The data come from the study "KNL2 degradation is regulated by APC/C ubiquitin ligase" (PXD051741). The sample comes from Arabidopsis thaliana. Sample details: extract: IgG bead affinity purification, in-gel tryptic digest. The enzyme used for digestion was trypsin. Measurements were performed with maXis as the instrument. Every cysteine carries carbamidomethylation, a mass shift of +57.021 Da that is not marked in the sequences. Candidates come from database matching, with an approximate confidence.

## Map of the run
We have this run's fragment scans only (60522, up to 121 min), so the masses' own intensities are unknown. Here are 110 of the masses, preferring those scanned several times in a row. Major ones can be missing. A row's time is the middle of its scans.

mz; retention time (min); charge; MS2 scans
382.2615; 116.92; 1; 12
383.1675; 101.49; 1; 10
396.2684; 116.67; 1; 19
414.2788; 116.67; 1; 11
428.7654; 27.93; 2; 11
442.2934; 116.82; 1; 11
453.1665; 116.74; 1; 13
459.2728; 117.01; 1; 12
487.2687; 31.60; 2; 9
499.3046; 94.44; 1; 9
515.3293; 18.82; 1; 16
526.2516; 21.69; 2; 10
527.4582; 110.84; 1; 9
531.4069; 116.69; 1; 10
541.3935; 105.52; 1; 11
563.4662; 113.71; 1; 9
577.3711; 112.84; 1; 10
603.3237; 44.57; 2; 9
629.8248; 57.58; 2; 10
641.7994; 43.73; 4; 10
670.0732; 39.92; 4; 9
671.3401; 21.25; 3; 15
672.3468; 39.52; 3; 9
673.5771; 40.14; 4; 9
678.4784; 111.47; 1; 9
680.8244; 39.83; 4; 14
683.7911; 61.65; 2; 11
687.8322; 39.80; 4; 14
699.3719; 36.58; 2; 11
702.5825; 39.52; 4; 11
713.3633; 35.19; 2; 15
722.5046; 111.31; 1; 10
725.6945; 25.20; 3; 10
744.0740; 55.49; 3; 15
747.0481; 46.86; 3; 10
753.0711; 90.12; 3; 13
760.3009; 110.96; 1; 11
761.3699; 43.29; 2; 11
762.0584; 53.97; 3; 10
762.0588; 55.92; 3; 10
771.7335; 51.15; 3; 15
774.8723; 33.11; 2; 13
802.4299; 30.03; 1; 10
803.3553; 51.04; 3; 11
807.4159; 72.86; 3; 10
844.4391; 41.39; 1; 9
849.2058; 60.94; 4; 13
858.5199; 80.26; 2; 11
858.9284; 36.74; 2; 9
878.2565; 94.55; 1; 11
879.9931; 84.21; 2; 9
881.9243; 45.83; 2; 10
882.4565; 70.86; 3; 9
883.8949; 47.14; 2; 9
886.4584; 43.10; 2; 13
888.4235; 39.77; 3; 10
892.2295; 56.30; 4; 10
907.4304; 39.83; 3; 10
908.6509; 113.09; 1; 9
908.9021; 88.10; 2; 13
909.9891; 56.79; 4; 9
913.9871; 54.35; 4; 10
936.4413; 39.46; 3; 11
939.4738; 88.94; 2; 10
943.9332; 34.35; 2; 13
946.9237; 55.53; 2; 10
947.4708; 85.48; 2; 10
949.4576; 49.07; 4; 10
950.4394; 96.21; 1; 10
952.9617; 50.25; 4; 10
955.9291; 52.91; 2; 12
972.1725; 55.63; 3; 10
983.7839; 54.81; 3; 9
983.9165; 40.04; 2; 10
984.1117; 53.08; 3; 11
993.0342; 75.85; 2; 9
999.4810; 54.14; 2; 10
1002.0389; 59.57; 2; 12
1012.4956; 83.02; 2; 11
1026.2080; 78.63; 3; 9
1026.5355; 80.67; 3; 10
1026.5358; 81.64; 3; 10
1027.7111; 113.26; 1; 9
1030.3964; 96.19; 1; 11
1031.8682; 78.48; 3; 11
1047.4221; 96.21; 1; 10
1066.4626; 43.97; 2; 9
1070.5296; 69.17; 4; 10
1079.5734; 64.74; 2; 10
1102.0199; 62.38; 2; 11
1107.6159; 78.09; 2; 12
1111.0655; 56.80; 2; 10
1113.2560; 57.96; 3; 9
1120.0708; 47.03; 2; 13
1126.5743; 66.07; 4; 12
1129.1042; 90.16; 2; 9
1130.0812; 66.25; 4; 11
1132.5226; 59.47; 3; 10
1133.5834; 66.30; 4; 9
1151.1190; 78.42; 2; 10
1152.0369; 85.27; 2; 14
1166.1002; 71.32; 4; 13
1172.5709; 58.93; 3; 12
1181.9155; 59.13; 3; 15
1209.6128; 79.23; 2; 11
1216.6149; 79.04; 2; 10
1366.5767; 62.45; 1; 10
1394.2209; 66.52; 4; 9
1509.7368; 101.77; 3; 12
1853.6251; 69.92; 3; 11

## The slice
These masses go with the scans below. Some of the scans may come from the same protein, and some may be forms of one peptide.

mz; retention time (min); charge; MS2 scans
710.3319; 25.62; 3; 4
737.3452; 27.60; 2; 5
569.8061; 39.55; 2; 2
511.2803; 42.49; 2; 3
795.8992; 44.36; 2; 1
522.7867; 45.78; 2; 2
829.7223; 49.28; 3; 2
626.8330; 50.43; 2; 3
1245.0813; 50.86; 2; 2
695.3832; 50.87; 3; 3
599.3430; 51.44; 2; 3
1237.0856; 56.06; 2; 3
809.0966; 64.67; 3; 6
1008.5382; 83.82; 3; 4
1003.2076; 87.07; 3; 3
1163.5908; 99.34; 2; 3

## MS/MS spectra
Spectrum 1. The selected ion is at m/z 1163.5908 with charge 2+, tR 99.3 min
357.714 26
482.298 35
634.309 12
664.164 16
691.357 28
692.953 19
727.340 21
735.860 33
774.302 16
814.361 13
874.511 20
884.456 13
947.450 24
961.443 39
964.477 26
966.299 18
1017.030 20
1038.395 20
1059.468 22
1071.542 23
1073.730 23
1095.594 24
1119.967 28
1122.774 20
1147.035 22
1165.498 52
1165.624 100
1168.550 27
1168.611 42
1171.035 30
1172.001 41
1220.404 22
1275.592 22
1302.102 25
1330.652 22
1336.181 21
What it could be: {"(ac)-MDLPSLALIVGAAAFSPNPDER": "60%"}
From: Importin beta-like SAD2 homolog (At3g59020, F4J738), if the peptide is right
Peaks accounted for:
727.340	y6
814.361	y7
961.443	y8
1095.594	b10
1330.652	y13

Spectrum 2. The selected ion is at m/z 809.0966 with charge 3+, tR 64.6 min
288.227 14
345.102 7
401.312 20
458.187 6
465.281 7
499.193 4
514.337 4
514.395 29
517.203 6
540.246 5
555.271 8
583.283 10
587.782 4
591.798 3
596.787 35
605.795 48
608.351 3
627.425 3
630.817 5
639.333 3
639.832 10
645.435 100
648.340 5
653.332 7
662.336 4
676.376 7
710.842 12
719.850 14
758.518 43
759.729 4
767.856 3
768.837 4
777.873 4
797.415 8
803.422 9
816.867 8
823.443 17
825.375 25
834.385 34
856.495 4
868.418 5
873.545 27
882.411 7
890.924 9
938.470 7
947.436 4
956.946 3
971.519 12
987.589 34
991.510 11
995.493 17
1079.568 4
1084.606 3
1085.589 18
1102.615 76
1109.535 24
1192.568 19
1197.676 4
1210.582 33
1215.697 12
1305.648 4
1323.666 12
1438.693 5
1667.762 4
What it could be: {"LLAAVLWTAYLLADWTANYAVS": "45%"}
From: Transmembrane protein, putative (DUF594) (MFC19.20, Q9FHI3), if the peptide is right
Peaks accounted for:
803.422	precursor-NH3³⁺
1084.606	b10-H2O
1102.615	b10
1192.568	y11-H2O
1210.582	y11
1215.697	b11
1305.648	y12-H2O
1323.666	y12

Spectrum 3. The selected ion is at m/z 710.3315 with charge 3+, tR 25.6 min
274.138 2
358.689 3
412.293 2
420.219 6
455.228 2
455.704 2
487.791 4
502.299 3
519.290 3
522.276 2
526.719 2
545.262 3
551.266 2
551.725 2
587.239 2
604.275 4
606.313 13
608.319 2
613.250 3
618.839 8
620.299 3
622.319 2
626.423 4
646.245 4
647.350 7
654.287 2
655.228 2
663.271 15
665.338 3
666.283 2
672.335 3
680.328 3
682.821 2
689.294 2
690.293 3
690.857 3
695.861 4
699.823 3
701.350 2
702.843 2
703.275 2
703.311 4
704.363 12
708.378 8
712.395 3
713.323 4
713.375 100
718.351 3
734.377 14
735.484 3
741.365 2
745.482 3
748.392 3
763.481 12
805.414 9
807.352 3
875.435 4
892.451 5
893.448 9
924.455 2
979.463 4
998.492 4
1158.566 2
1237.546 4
What it could be: {"GNN(deam)GDVHSPTASVSAQSVSSAR": "80%"}
From: Exocyst complex component EXO84B (EXO84B, Q9LTB0), if the peptide is right
Peaks accounted for:
274.138	internal-SVS
358.689	y7-H2O²⁺
420.219	y4
519.290	y5
606.313	y6
654.287	b14-NH3²⁺
665.338	y14-H2O²⁺
689.294	b15-H2O²⁺
734.377	y7
805.414	y8
875.435	y9-NH3
892.451	y9
893.448	y18²⁺
979.463	y20²⁺
1237.546	b13

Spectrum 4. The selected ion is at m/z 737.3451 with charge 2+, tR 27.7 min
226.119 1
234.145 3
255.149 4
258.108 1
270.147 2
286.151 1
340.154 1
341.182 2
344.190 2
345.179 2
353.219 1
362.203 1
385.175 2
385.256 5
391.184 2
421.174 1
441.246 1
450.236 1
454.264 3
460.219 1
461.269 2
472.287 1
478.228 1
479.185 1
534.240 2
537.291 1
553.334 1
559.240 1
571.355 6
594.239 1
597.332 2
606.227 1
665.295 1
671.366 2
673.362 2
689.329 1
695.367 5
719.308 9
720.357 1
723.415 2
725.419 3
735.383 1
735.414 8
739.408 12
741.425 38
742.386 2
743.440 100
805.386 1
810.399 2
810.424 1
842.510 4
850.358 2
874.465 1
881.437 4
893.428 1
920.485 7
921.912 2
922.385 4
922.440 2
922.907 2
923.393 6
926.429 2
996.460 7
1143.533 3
What it could be: {"SDKFDADAYVQSK": "90%"}
From: Exocyst complex component EXO84B (EXO84B, Q9LTB0)
Peaks accounted for:
234.145	y2
344.190	y3-H2O
345.179	y3-NH3
362.203	y3
450.236	a4
460.219	b4-H2O
461.269	y4
478.228	b4
695.367	y6
810.399	y7
850.358	b8
881.437	y8
996.460	y9
1143.533	y10

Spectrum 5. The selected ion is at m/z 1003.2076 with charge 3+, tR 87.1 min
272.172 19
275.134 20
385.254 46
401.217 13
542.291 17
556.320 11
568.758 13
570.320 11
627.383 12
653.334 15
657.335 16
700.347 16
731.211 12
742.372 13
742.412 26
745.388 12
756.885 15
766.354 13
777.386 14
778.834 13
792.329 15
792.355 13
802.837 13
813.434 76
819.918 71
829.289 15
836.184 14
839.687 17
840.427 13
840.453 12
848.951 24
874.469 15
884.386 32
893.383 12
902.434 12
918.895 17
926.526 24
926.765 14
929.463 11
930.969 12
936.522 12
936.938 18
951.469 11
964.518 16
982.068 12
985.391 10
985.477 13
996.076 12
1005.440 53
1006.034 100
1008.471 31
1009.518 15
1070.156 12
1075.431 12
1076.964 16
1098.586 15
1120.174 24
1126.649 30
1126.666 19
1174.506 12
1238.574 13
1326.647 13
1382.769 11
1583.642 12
What it could be: {"IVQMAETEANQLALLANASLLADELLPR": "90%"}
From: Exocyst complex component EXO84B (EXO84B, Q9LTB0)
Peaks accounted for:
272.172	y2
385.254	y3
627.383	y5
742.412	y6
813.434	y7
902.434	b8
926.526	y8
1126.649	y10
1382.769	y13

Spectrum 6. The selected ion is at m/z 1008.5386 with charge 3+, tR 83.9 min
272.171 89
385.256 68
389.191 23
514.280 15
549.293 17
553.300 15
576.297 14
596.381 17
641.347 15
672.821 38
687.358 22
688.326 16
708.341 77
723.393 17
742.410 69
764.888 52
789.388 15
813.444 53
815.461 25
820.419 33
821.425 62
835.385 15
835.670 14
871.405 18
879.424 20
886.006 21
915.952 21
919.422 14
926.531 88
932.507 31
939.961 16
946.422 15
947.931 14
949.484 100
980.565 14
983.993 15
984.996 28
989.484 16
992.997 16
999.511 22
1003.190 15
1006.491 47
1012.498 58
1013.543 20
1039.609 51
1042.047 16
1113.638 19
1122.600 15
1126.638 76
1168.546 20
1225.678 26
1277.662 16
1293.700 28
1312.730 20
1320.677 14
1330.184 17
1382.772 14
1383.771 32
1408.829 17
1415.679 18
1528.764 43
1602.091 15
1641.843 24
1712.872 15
Compared with scan 5, this peptide measures about 15.99 Da heavier. The peaks in common include scan 5's y2, y3, y6, y7, y8, y10 and y13.
What it could be: {"IVQM(ox)AETEANQLALLANASLLADELLPR": "90%"}
From: Exocyst complex component EXO84B (EXO84B, Q9LTB0)
Peaks accounted for:
272.171	y2
385.256	y3
688.326	b6
742.410	y6
789.388	b7
813.444	y7
926.531	y8
1039.609	y9
1126.638	y10
1293.700	y12-H2O
1382.772	y13
1415.679	b13
1528.764	b14
1641.843	b15
1712.872	b16

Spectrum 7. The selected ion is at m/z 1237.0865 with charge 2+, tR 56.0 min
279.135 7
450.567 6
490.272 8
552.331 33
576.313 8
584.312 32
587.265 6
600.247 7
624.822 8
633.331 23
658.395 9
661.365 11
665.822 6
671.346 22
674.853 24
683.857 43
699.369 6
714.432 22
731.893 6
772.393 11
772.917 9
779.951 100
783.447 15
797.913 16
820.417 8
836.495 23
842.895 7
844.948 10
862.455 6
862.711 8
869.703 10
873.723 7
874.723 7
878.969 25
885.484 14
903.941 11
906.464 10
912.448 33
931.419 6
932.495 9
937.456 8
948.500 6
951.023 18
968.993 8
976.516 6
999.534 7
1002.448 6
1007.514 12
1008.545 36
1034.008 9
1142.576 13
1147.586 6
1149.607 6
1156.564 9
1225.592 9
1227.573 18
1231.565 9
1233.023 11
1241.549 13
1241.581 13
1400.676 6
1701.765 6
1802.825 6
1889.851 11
What it could be: {"IEENTAAMAAADDWVLTSPPAGSR": "90%"}
From: Exocyst complex component EXO84B (EXO84B, Q9LTB0)
Peaks accounted for:
584.312	y6
587.265	b5
671.346	y7
772.393	y8
885.484	y9
931.419	b9
1002.448	b10
1400.676	y13
1701.765	b16
1802.825	b17
1889.851	b18

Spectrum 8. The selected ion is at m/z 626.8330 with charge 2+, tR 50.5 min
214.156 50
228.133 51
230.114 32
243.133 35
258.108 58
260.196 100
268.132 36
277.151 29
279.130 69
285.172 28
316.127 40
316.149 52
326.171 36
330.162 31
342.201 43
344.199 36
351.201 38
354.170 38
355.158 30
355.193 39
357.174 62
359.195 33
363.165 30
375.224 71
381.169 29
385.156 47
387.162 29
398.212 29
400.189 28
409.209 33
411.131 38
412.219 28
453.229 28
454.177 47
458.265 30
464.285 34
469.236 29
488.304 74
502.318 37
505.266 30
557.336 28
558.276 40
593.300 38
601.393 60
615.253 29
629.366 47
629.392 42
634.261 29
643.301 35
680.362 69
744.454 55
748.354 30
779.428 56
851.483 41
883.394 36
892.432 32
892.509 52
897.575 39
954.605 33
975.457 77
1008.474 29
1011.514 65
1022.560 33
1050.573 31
What it could be: {"QLCSYLLDLK": "99%"}
From: Exocyst complex component EXO84B (EXO84B, Q9LTB0)
Peaks accounted for:
214.156	a2
260.196	y2
342.201	internal-LLD
375.224	y3
385.156	b3-NH3
411.131	internal-CSY
488.304	y4
505.266	internal-YLLD
601.393	y5
634.261	b5-H2O
851.483	y7
975.457	b8-H2O
1011.514	y8

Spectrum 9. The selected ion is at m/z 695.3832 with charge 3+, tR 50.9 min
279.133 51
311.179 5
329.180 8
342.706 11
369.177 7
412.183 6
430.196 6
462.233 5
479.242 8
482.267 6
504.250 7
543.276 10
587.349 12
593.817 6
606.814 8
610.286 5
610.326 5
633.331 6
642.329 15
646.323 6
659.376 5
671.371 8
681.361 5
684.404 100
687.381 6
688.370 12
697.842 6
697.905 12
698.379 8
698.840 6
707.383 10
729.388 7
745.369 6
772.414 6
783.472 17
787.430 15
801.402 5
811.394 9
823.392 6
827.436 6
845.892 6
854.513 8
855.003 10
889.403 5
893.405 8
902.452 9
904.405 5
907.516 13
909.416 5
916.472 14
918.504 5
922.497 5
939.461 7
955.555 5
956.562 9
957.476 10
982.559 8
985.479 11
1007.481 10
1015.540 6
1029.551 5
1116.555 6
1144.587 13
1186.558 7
What it could be: {"GDVSALKPTIM(ox)TAVPAILDR": "99%"}
From: Long chain acyl-CoA synthetase 8 (LACS8, Q9SJD4)
Peaks accounted for:
342.706	y6²⁺
412.183	b5-H2O
430.196	b5
543.276	b6
587.349	y5
606.814	b12-H2O²⁺
642.329	b13-H2O²⁺
671.371	b7
684.404	y6
698.379	y13-H2O²⁺
707.383	y13²⁺
783.472	y7
854.513	y8
955.555	y9
956.562	y18²⁺
982.559	b10

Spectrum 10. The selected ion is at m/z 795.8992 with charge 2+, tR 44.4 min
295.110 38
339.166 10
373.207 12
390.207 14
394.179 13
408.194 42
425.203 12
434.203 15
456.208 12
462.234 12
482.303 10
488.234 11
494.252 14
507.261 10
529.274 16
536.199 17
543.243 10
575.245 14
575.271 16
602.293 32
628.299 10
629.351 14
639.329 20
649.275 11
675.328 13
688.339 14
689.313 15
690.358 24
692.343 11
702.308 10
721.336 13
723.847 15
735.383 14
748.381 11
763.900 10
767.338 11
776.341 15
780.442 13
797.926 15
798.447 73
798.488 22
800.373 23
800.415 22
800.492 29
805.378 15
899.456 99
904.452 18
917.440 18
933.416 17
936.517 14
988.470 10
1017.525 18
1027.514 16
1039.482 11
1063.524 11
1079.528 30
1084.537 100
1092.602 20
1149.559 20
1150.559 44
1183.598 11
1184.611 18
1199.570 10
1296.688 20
What it could be: {"FM(ox)LVGGAPLSPDSQR": "99%"}
From: Long chain acyl-CoA synthetase 8 (LACS8, Q9SJD4)
Peaks accounted for:
295.110	b2
390.207	y3
408.194	b3
507.261	b4
602.293	y5
689.313	y6
692.343	b7
763.900	precursor-CH4SO²⁺
899.456	y8
1027.514	y10
1084.537	y11
1183.598	y12
1296.688	y13

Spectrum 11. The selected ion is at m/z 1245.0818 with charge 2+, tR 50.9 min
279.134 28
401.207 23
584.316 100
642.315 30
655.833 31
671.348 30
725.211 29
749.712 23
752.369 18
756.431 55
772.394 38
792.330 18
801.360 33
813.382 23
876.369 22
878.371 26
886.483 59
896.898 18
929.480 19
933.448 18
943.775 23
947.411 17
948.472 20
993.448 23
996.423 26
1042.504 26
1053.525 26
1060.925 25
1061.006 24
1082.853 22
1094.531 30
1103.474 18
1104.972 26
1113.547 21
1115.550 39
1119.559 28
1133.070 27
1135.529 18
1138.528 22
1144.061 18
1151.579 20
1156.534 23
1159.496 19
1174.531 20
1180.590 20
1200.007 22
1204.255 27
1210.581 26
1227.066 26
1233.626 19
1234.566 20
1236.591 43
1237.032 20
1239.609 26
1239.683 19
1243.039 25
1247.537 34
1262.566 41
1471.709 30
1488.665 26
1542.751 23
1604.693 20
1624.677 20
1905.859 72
Against scan 7, the neutral mass is about 15.99 Da heavier. The peaks in common include that scan's y6, y7 and y8. Moved by the same mass: that scan's b9 to 947.411, b18 to 1905.859.
What it could be: {"IEENTAAM(ox)AAADDWVLTSPPAGSR": "90%"}
From: Exocyst complex component EXO84B (EXO84B, Q9LTB0)
Peaks accounted for:
584.316	y6
671.348	y7
772.394	y8
876.369	b8
947.411	b9
1471.709	y14
1542.751	y15
1604.693	b15
1905.859	b18

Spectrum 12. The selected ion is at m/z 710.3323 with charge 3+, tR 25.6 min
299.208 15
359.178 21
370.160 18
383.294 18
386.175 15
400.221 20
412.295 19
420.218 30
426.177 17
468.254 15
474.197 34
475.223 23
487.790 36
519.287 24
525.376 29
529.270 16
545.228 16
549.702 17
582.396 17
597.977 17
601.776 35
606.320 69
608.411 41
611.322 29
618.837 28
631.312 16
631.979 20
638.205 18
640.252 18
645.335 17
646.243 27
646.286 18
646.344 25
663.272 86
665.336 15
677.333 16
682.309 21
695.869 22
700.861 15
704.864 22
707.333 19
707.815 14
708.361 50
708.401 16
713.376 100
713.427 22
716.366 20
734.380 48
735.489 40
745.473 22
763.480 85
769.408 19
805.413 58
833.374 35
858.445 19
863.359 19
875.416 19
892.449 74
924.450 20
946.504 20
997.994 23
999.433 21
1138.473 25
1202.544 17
What it could be: {"GNN(deam)GDVHSPTASVSAQSVSSAR": "70%", "GN(deam)NGDVHSPTASVSAQSVSSAR": "15%"}
Same sequence; the site is what is uncertain.
From: Exocyst complex component EXO84B (EXO84B, Q9LTB0)
Peaks accounted for (first sequence):
359.178	y7-NH3²⁺
420.218	y4
519.287	y5
606.320	y6
665.336	y14-H2O²⁺
716.366	y7-H2O
734.380	y7
805.413	y8
875.416	y9-NH3
892.449	y9
1138.473	b12

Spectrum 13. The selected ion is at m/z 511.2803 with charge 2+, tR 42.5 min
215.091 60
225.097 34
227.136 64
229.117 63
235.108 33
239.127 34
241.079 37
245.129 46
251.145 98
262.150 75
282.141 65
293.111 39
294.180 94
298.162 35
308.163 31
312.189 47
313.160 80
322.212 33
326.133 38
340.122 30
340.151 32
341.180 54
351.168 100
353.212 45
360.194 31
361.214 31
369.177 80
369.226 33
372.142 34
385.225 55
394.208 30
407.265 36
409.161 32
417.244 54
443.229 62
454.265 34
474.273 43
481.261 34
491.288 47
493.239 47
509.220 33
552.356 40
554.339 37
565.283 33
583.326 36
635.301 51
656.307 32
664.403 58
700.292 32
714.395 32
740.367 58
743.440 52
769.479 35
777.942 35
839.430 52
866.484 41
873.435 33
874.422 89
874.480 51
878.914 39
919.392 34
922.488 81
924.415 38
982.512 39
What it could be: {"VEEGLSLFK": "90%"}
From: Exocyst complex component EXO84B (EXO84B, Q9LTB0)
Peaks accounted for:
229.117	b2
294.180	y2
340.151	b3-H2O
407.265	y3
664.403	y6
922.488	y8

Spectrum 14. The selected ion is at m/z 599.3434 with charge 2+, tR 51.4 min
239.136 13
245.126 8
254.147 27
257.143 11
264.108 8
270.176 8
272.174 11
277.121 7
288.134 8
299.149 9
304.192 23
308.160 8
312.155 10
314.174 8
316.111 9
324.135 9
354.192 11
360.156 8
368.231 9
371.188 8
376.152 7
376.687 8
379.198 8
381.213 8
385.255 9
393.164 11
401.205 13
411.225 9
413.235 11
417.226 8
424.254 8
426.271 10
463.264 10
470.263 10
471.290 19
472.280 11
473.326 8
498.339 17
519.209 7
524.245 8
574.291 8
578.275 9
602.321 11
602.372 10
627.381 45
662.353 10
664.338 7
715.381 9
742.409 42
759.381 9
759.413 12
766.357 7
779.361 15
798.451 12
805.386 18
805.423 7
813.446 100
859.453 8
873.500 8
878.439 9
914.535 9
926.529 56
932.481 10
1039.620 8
Compared with scan 5, the neutral mass is about 1809.93 Da lighter. Recurring here: that scan's y2, y3, y5 and y6.
What it could be: {"ASLLADELLPR": "99%"}
From: Exocyst complex component EXO84B (EXO84B, Q9LTB0)
Peaks accounted for:
254.147	b3-H2O
272.174	y2
368.231	y3-NH3
385.255	y3
498.339	y4
627.381	y5
742.409	y6
813.446	b8
926.529	b9
1039.620	y9

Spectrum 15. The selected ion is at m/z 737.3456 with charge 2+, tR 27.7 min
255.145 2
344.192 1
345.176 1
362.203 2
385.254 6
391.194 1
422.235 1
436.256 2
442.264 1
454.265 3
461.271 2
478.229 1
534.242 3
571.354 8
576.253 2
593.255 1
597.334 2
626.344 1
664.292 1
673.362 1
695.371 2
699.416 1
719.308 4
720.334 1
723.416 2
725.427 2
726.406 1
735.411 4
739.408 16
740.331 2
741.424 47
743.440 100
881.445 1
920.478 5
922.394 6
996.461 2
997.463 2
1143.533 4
Same precursor as scan 4 and at about the same time. Recurring here: that scan's b4, y3, y4, y6, y9 and y10.
What it could be: {"SDKFDADAYVQSK": "90%"}
From: Exocyst complex component EXO84B (EXO84B, Q9LTB0)
Peaks accounted for:
344.192	y3-H2O
345.176	y3-NH3
362.203	y3
461.271	y4
478.229	b4
593.255	b5
664.292	b6
695.371	y6
996.461	y9
1143.533	y10

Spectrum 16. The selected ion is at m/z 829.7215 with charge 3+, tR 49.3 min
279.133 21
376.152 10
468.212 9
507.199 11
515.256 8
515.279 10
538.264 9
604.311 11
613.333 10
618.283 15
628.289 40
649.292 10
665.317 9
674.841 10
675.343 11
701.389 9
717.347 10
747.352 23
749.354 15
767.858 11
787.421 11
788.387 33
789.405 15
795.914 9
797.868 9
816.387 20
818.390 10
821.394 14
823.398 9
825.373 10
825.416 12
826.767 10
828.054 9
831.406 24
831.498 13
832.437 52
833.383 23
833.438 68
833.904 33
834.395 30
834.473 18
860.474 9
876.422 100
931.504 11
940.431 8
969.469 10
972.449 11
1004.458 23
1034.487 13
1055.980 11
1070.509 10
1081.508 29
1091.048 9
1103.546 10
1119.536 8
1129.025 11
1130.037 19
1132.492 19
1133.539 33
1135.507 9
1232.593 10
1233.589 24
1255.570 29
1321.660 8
What it could be: {"SKPASAAGTQGFEPWGFETESFR": "90%"}
From: non-specific serine/threonine protein kinase (C24_LOCUS9561, A0A5S9X3M0)
Peaks accounted for:
538.264	y4
613.333	b7
628.289	y10²⁺
665.317	b14²⁺
749.354	b15-H2O²⁺
972.449	y8
1103.546	b12
1232.593	b13
1255.570	y10

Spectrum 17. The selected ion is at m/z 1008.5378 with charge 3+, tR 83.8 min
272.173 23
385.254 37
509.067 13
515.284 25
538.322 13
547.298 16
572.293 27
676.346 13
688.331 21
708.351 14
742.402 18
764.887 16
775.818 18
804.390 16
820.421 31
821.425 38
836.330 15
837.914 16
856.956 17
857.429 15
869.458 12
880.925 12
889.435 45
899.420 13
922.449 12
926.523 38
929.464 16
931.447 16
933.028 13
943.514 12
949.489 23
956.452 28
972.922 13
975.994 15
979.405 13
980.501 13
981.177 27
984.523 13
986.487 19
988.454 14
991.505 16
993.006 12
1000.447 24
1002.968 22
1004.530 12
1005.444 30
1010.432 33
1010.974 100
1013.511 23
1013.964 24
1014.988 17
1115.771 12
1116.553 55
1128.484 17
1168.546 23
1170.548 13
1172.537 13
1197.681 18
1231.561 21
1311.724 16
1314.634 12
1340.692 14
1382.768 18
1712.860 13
The same precursor as scan 6 and at about the same time. Recurring here: that scan's b6, b16, y2, y3, y6, y8 and y13.
What it could be: {"IVQM(ox)AETEANQLALLANASLLADELLPR": "90%"}
From: Exocyst complex component EXO84B (EXO84B, Q9LTB0)
Peaks accounted for:
272.173	y2
385.254	y3
688.331	b6
742.402	y6
926.523	y8
1197.681	y11
1231.561	b11
1311.724	y12
1382.768	y13
1712.860	b16

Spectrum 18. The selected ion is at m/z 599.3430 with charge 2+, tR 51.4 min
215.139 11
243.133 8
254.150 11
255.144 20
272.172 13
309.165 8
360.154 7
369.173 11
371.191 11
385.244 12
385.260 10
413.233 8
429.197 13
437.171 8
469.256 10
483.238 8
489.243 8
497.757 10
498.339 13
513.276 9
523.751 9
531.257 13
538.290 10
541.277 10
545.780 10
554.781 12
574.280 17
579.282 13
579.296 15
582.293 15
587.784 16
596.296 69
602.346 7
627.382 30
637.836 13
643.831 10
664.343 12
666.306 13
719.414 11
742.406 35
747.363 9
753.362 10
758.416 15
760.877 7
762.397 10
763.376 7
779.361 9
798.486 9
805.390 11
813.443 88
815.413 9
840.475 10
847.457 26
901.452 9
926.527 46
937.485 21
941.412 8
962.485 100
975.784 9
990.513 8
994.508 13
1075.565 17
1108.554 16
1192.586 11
Same precursor as scan 14 and at about the same time. Recurring here: scan 14's b8, b9, y2, y3, y4, y5 and y6.
What it could be: {"ASLLADELLPR": "99%"}
From: Exocyst complex component EXO84B (EXO84B, Q9LTB0)
Peaks accounted for:
254.150	b3-H2O
255.144	y2-NH3
272.172	y2
385.244	b4
385.260	y3
429.197	internal-LADE
498.339	y4
627.382	y5
742.406	y6
813.443	b8
926.527	b9

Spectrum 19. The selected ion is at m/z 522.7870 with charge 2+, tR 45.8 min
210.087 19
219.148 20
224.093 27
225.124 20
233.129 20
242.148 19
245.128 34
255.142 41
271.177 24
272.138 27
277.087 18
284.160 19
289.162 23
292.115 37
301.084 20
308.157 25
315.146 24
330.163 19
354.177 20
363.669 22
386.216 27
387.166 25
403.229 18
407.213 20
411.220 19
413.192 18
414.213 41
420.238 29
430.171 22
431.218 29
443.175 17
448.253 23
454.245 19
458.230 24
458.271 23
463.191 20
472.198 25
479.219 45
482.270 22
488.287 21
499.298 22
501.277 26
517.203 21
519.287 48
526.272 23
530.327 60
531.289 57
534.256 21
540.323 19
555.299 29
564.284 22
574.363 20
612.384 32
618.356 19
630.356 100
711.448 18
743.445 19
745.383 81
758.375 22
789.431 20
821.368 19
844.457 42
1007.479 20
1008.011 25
What it could be: {"SLVDVLENR": "90%"}
From: non-specific serine/threonine protein kinase (C24_LOCUS9561, A0A5S9X3M0)
Peaks accounted for:
272.138	y2-NH3
289.162	y2
414.213	y7-NH3²⁺
531.289	y4
630.356	y5
745.383	y6
844.457	y7

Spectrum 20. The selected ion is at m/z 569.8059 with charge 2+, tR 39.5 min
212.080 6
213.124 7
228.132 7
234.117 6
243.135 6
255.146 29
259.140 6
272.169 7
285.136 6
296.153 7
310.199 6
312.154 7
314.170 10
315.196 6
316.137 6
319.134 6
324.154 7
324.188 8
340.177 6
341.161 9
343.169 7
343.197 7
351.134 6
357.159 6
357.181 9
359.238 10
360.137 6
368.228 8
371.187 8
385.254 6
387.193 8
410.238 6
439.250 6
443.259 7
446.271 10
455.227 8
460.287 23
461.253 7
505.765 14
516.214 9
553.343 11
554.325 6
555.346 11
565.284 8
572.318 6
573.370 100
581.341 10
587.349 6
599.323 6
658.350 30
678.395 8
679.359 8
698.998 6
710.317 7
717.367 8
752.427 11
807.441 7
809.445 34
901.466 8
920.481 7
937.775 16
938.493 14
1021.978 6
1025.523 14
What it could be: not identified

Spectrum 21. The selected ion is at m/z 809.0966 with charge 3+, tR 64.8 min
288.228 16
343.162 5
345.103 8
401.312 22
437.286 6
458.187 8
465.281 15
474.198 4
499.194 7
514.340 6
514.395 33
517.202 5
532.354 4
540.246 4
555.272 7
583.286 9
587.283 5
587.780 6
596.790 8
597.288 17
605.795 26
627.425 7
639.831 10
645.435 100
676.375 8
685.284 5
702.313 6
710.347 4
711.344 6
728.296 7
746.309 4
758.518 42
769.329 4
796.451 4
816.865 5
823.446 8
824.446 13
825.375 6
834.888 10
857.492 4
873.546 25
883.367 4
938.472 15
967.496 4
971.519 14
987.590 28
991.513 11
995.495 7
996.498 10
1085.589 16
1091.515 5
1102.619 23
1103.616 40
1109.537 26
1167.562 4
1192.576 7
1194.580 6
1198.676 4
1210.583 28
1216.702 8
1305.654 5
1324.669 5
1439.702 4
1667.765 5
What it could be: {"LLAAVLWTAYLLADWTANYAVS": "60%"}
From: Transmembrane protein, putative (DUF594) (MFC19.20, Q9FHI3), if the peptide is right
Peaks accounted for:
1102.619	b10
1192.576	y11-H2O
1210.583	y11
1305.654	y12-H2O

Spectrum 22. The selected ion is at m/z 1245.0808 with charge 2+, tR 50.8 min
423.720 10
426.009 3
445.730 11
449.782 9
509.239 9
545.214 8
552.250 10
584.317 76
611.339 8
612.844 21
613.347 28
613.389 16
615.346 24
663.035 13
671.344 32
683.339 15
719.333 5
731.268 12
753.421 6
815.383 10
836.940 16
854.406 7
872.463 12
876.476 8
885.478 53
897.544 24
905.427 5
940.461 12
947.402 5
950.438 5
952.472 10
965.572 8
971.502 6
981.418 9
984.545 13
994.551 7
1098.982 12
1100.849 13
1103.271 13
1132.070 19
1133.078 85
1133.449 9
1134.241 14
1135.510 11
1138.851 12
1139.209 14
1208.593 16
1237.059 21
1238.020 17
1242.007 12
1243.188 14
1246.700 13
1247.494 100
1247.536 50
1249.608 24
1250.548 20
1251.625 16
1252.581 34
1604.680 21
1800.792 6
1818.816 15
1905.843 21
Same precursor as scan 11 and at about the same time. Shared peaks include that scan's b9, b15, b18, y6 and y7.
What it could be: {"IEENTAAM(ox)AAADDWVLTSPPAGSR": "60%"}
From: Exocyst complex component EXO84B (EXO84B, Q9LTB0), if the peptide is right
Peaks accounted for:
584.317	y6
671.344	y7
885.478	y9
947.402	b9
984.545	y10
1604.680	b15
1800.792	b17-H2O
1818.816	b17
1905.843	b18

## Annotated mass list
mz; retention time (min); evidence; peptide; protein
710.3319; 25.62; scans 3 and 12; GNN(deam)GDVHSPTASVSAQSVSSAR (uncertain); EXO84B, if the peptide is right
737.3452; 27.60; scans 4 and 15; SDKFDADAYVQSK; EXO84B
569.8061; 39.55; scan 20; not assigned; -
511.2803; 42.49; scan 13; VEEGLSLFK; EXO84B
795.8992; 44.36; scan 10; FM(ox)LVGGAPLSPDSQR; LACS8
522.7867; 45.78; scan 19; SLVDVLENR; non-specific serine/threonine protein kinase (A0A5S9X3M0)
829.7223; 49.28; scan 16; SKPASAAGTQGFEPWGFETESFR; non-specific serine/threonine protein kinase (A0A5S9X3M0)
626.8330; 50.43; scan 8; QLCSYLLDLK; EXO84B
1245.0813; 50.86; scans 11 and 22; IEENTAAM(ox)AAADDWVLTSPPAGSR; EXO84B
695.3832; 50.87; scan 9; GDVSALKPTIM(ox)TAVPAILDR; LACS8
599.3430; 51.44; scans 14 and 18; ASLLADELLPR; EXO84B
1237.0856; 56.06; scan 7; IEENTAAMAAADDWVLTSPPAGSR; EXO84B
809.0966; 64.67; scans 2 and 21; LLAAVLWTAYLLADWTANYAVS (uncertain); MFC19.20, if the peptide is right
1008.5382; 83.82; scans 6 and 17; IVQM(ox)AETEANQLALLANASLLADELLPR; EXO84B
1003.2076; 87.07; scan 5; IVQMAETEANQLALLANASLLADELLPR; EXO84B
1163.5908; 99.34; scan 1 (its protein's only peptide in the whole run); (ac)-MDLPSLALIVGAAAFSPNPDER (uncertain); At3g59020, if the peptide is right (rests on one peptide)

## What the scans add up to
- Scans 4, 5, 6, 7, 8, 11, 12, 13, 14, 15, 17 and 18: 7 peptides of Exocyst complex component EXO84B (EXO84B, Q9LTB0). These scans cover residues 20-41, 51-60, 375-398, 475-502 and 726-747 of its 752 residues. Scans 3 and 22 may belong here too.
- Scans 9 and 10: 2 peptides of Long chain acyl-CoA synthetase 8 (LACS8, Q9SJD4). These scans cover residues 365-384 and 448-462 of its 720 residues.
- Scans 16 and 19: 2 peptides of non-specific serine/threonine protein kinase (C24_LOCUS9561, A0A5S9X3M0). These scans cover residues 127-135 and 613-635 of its 683 residues.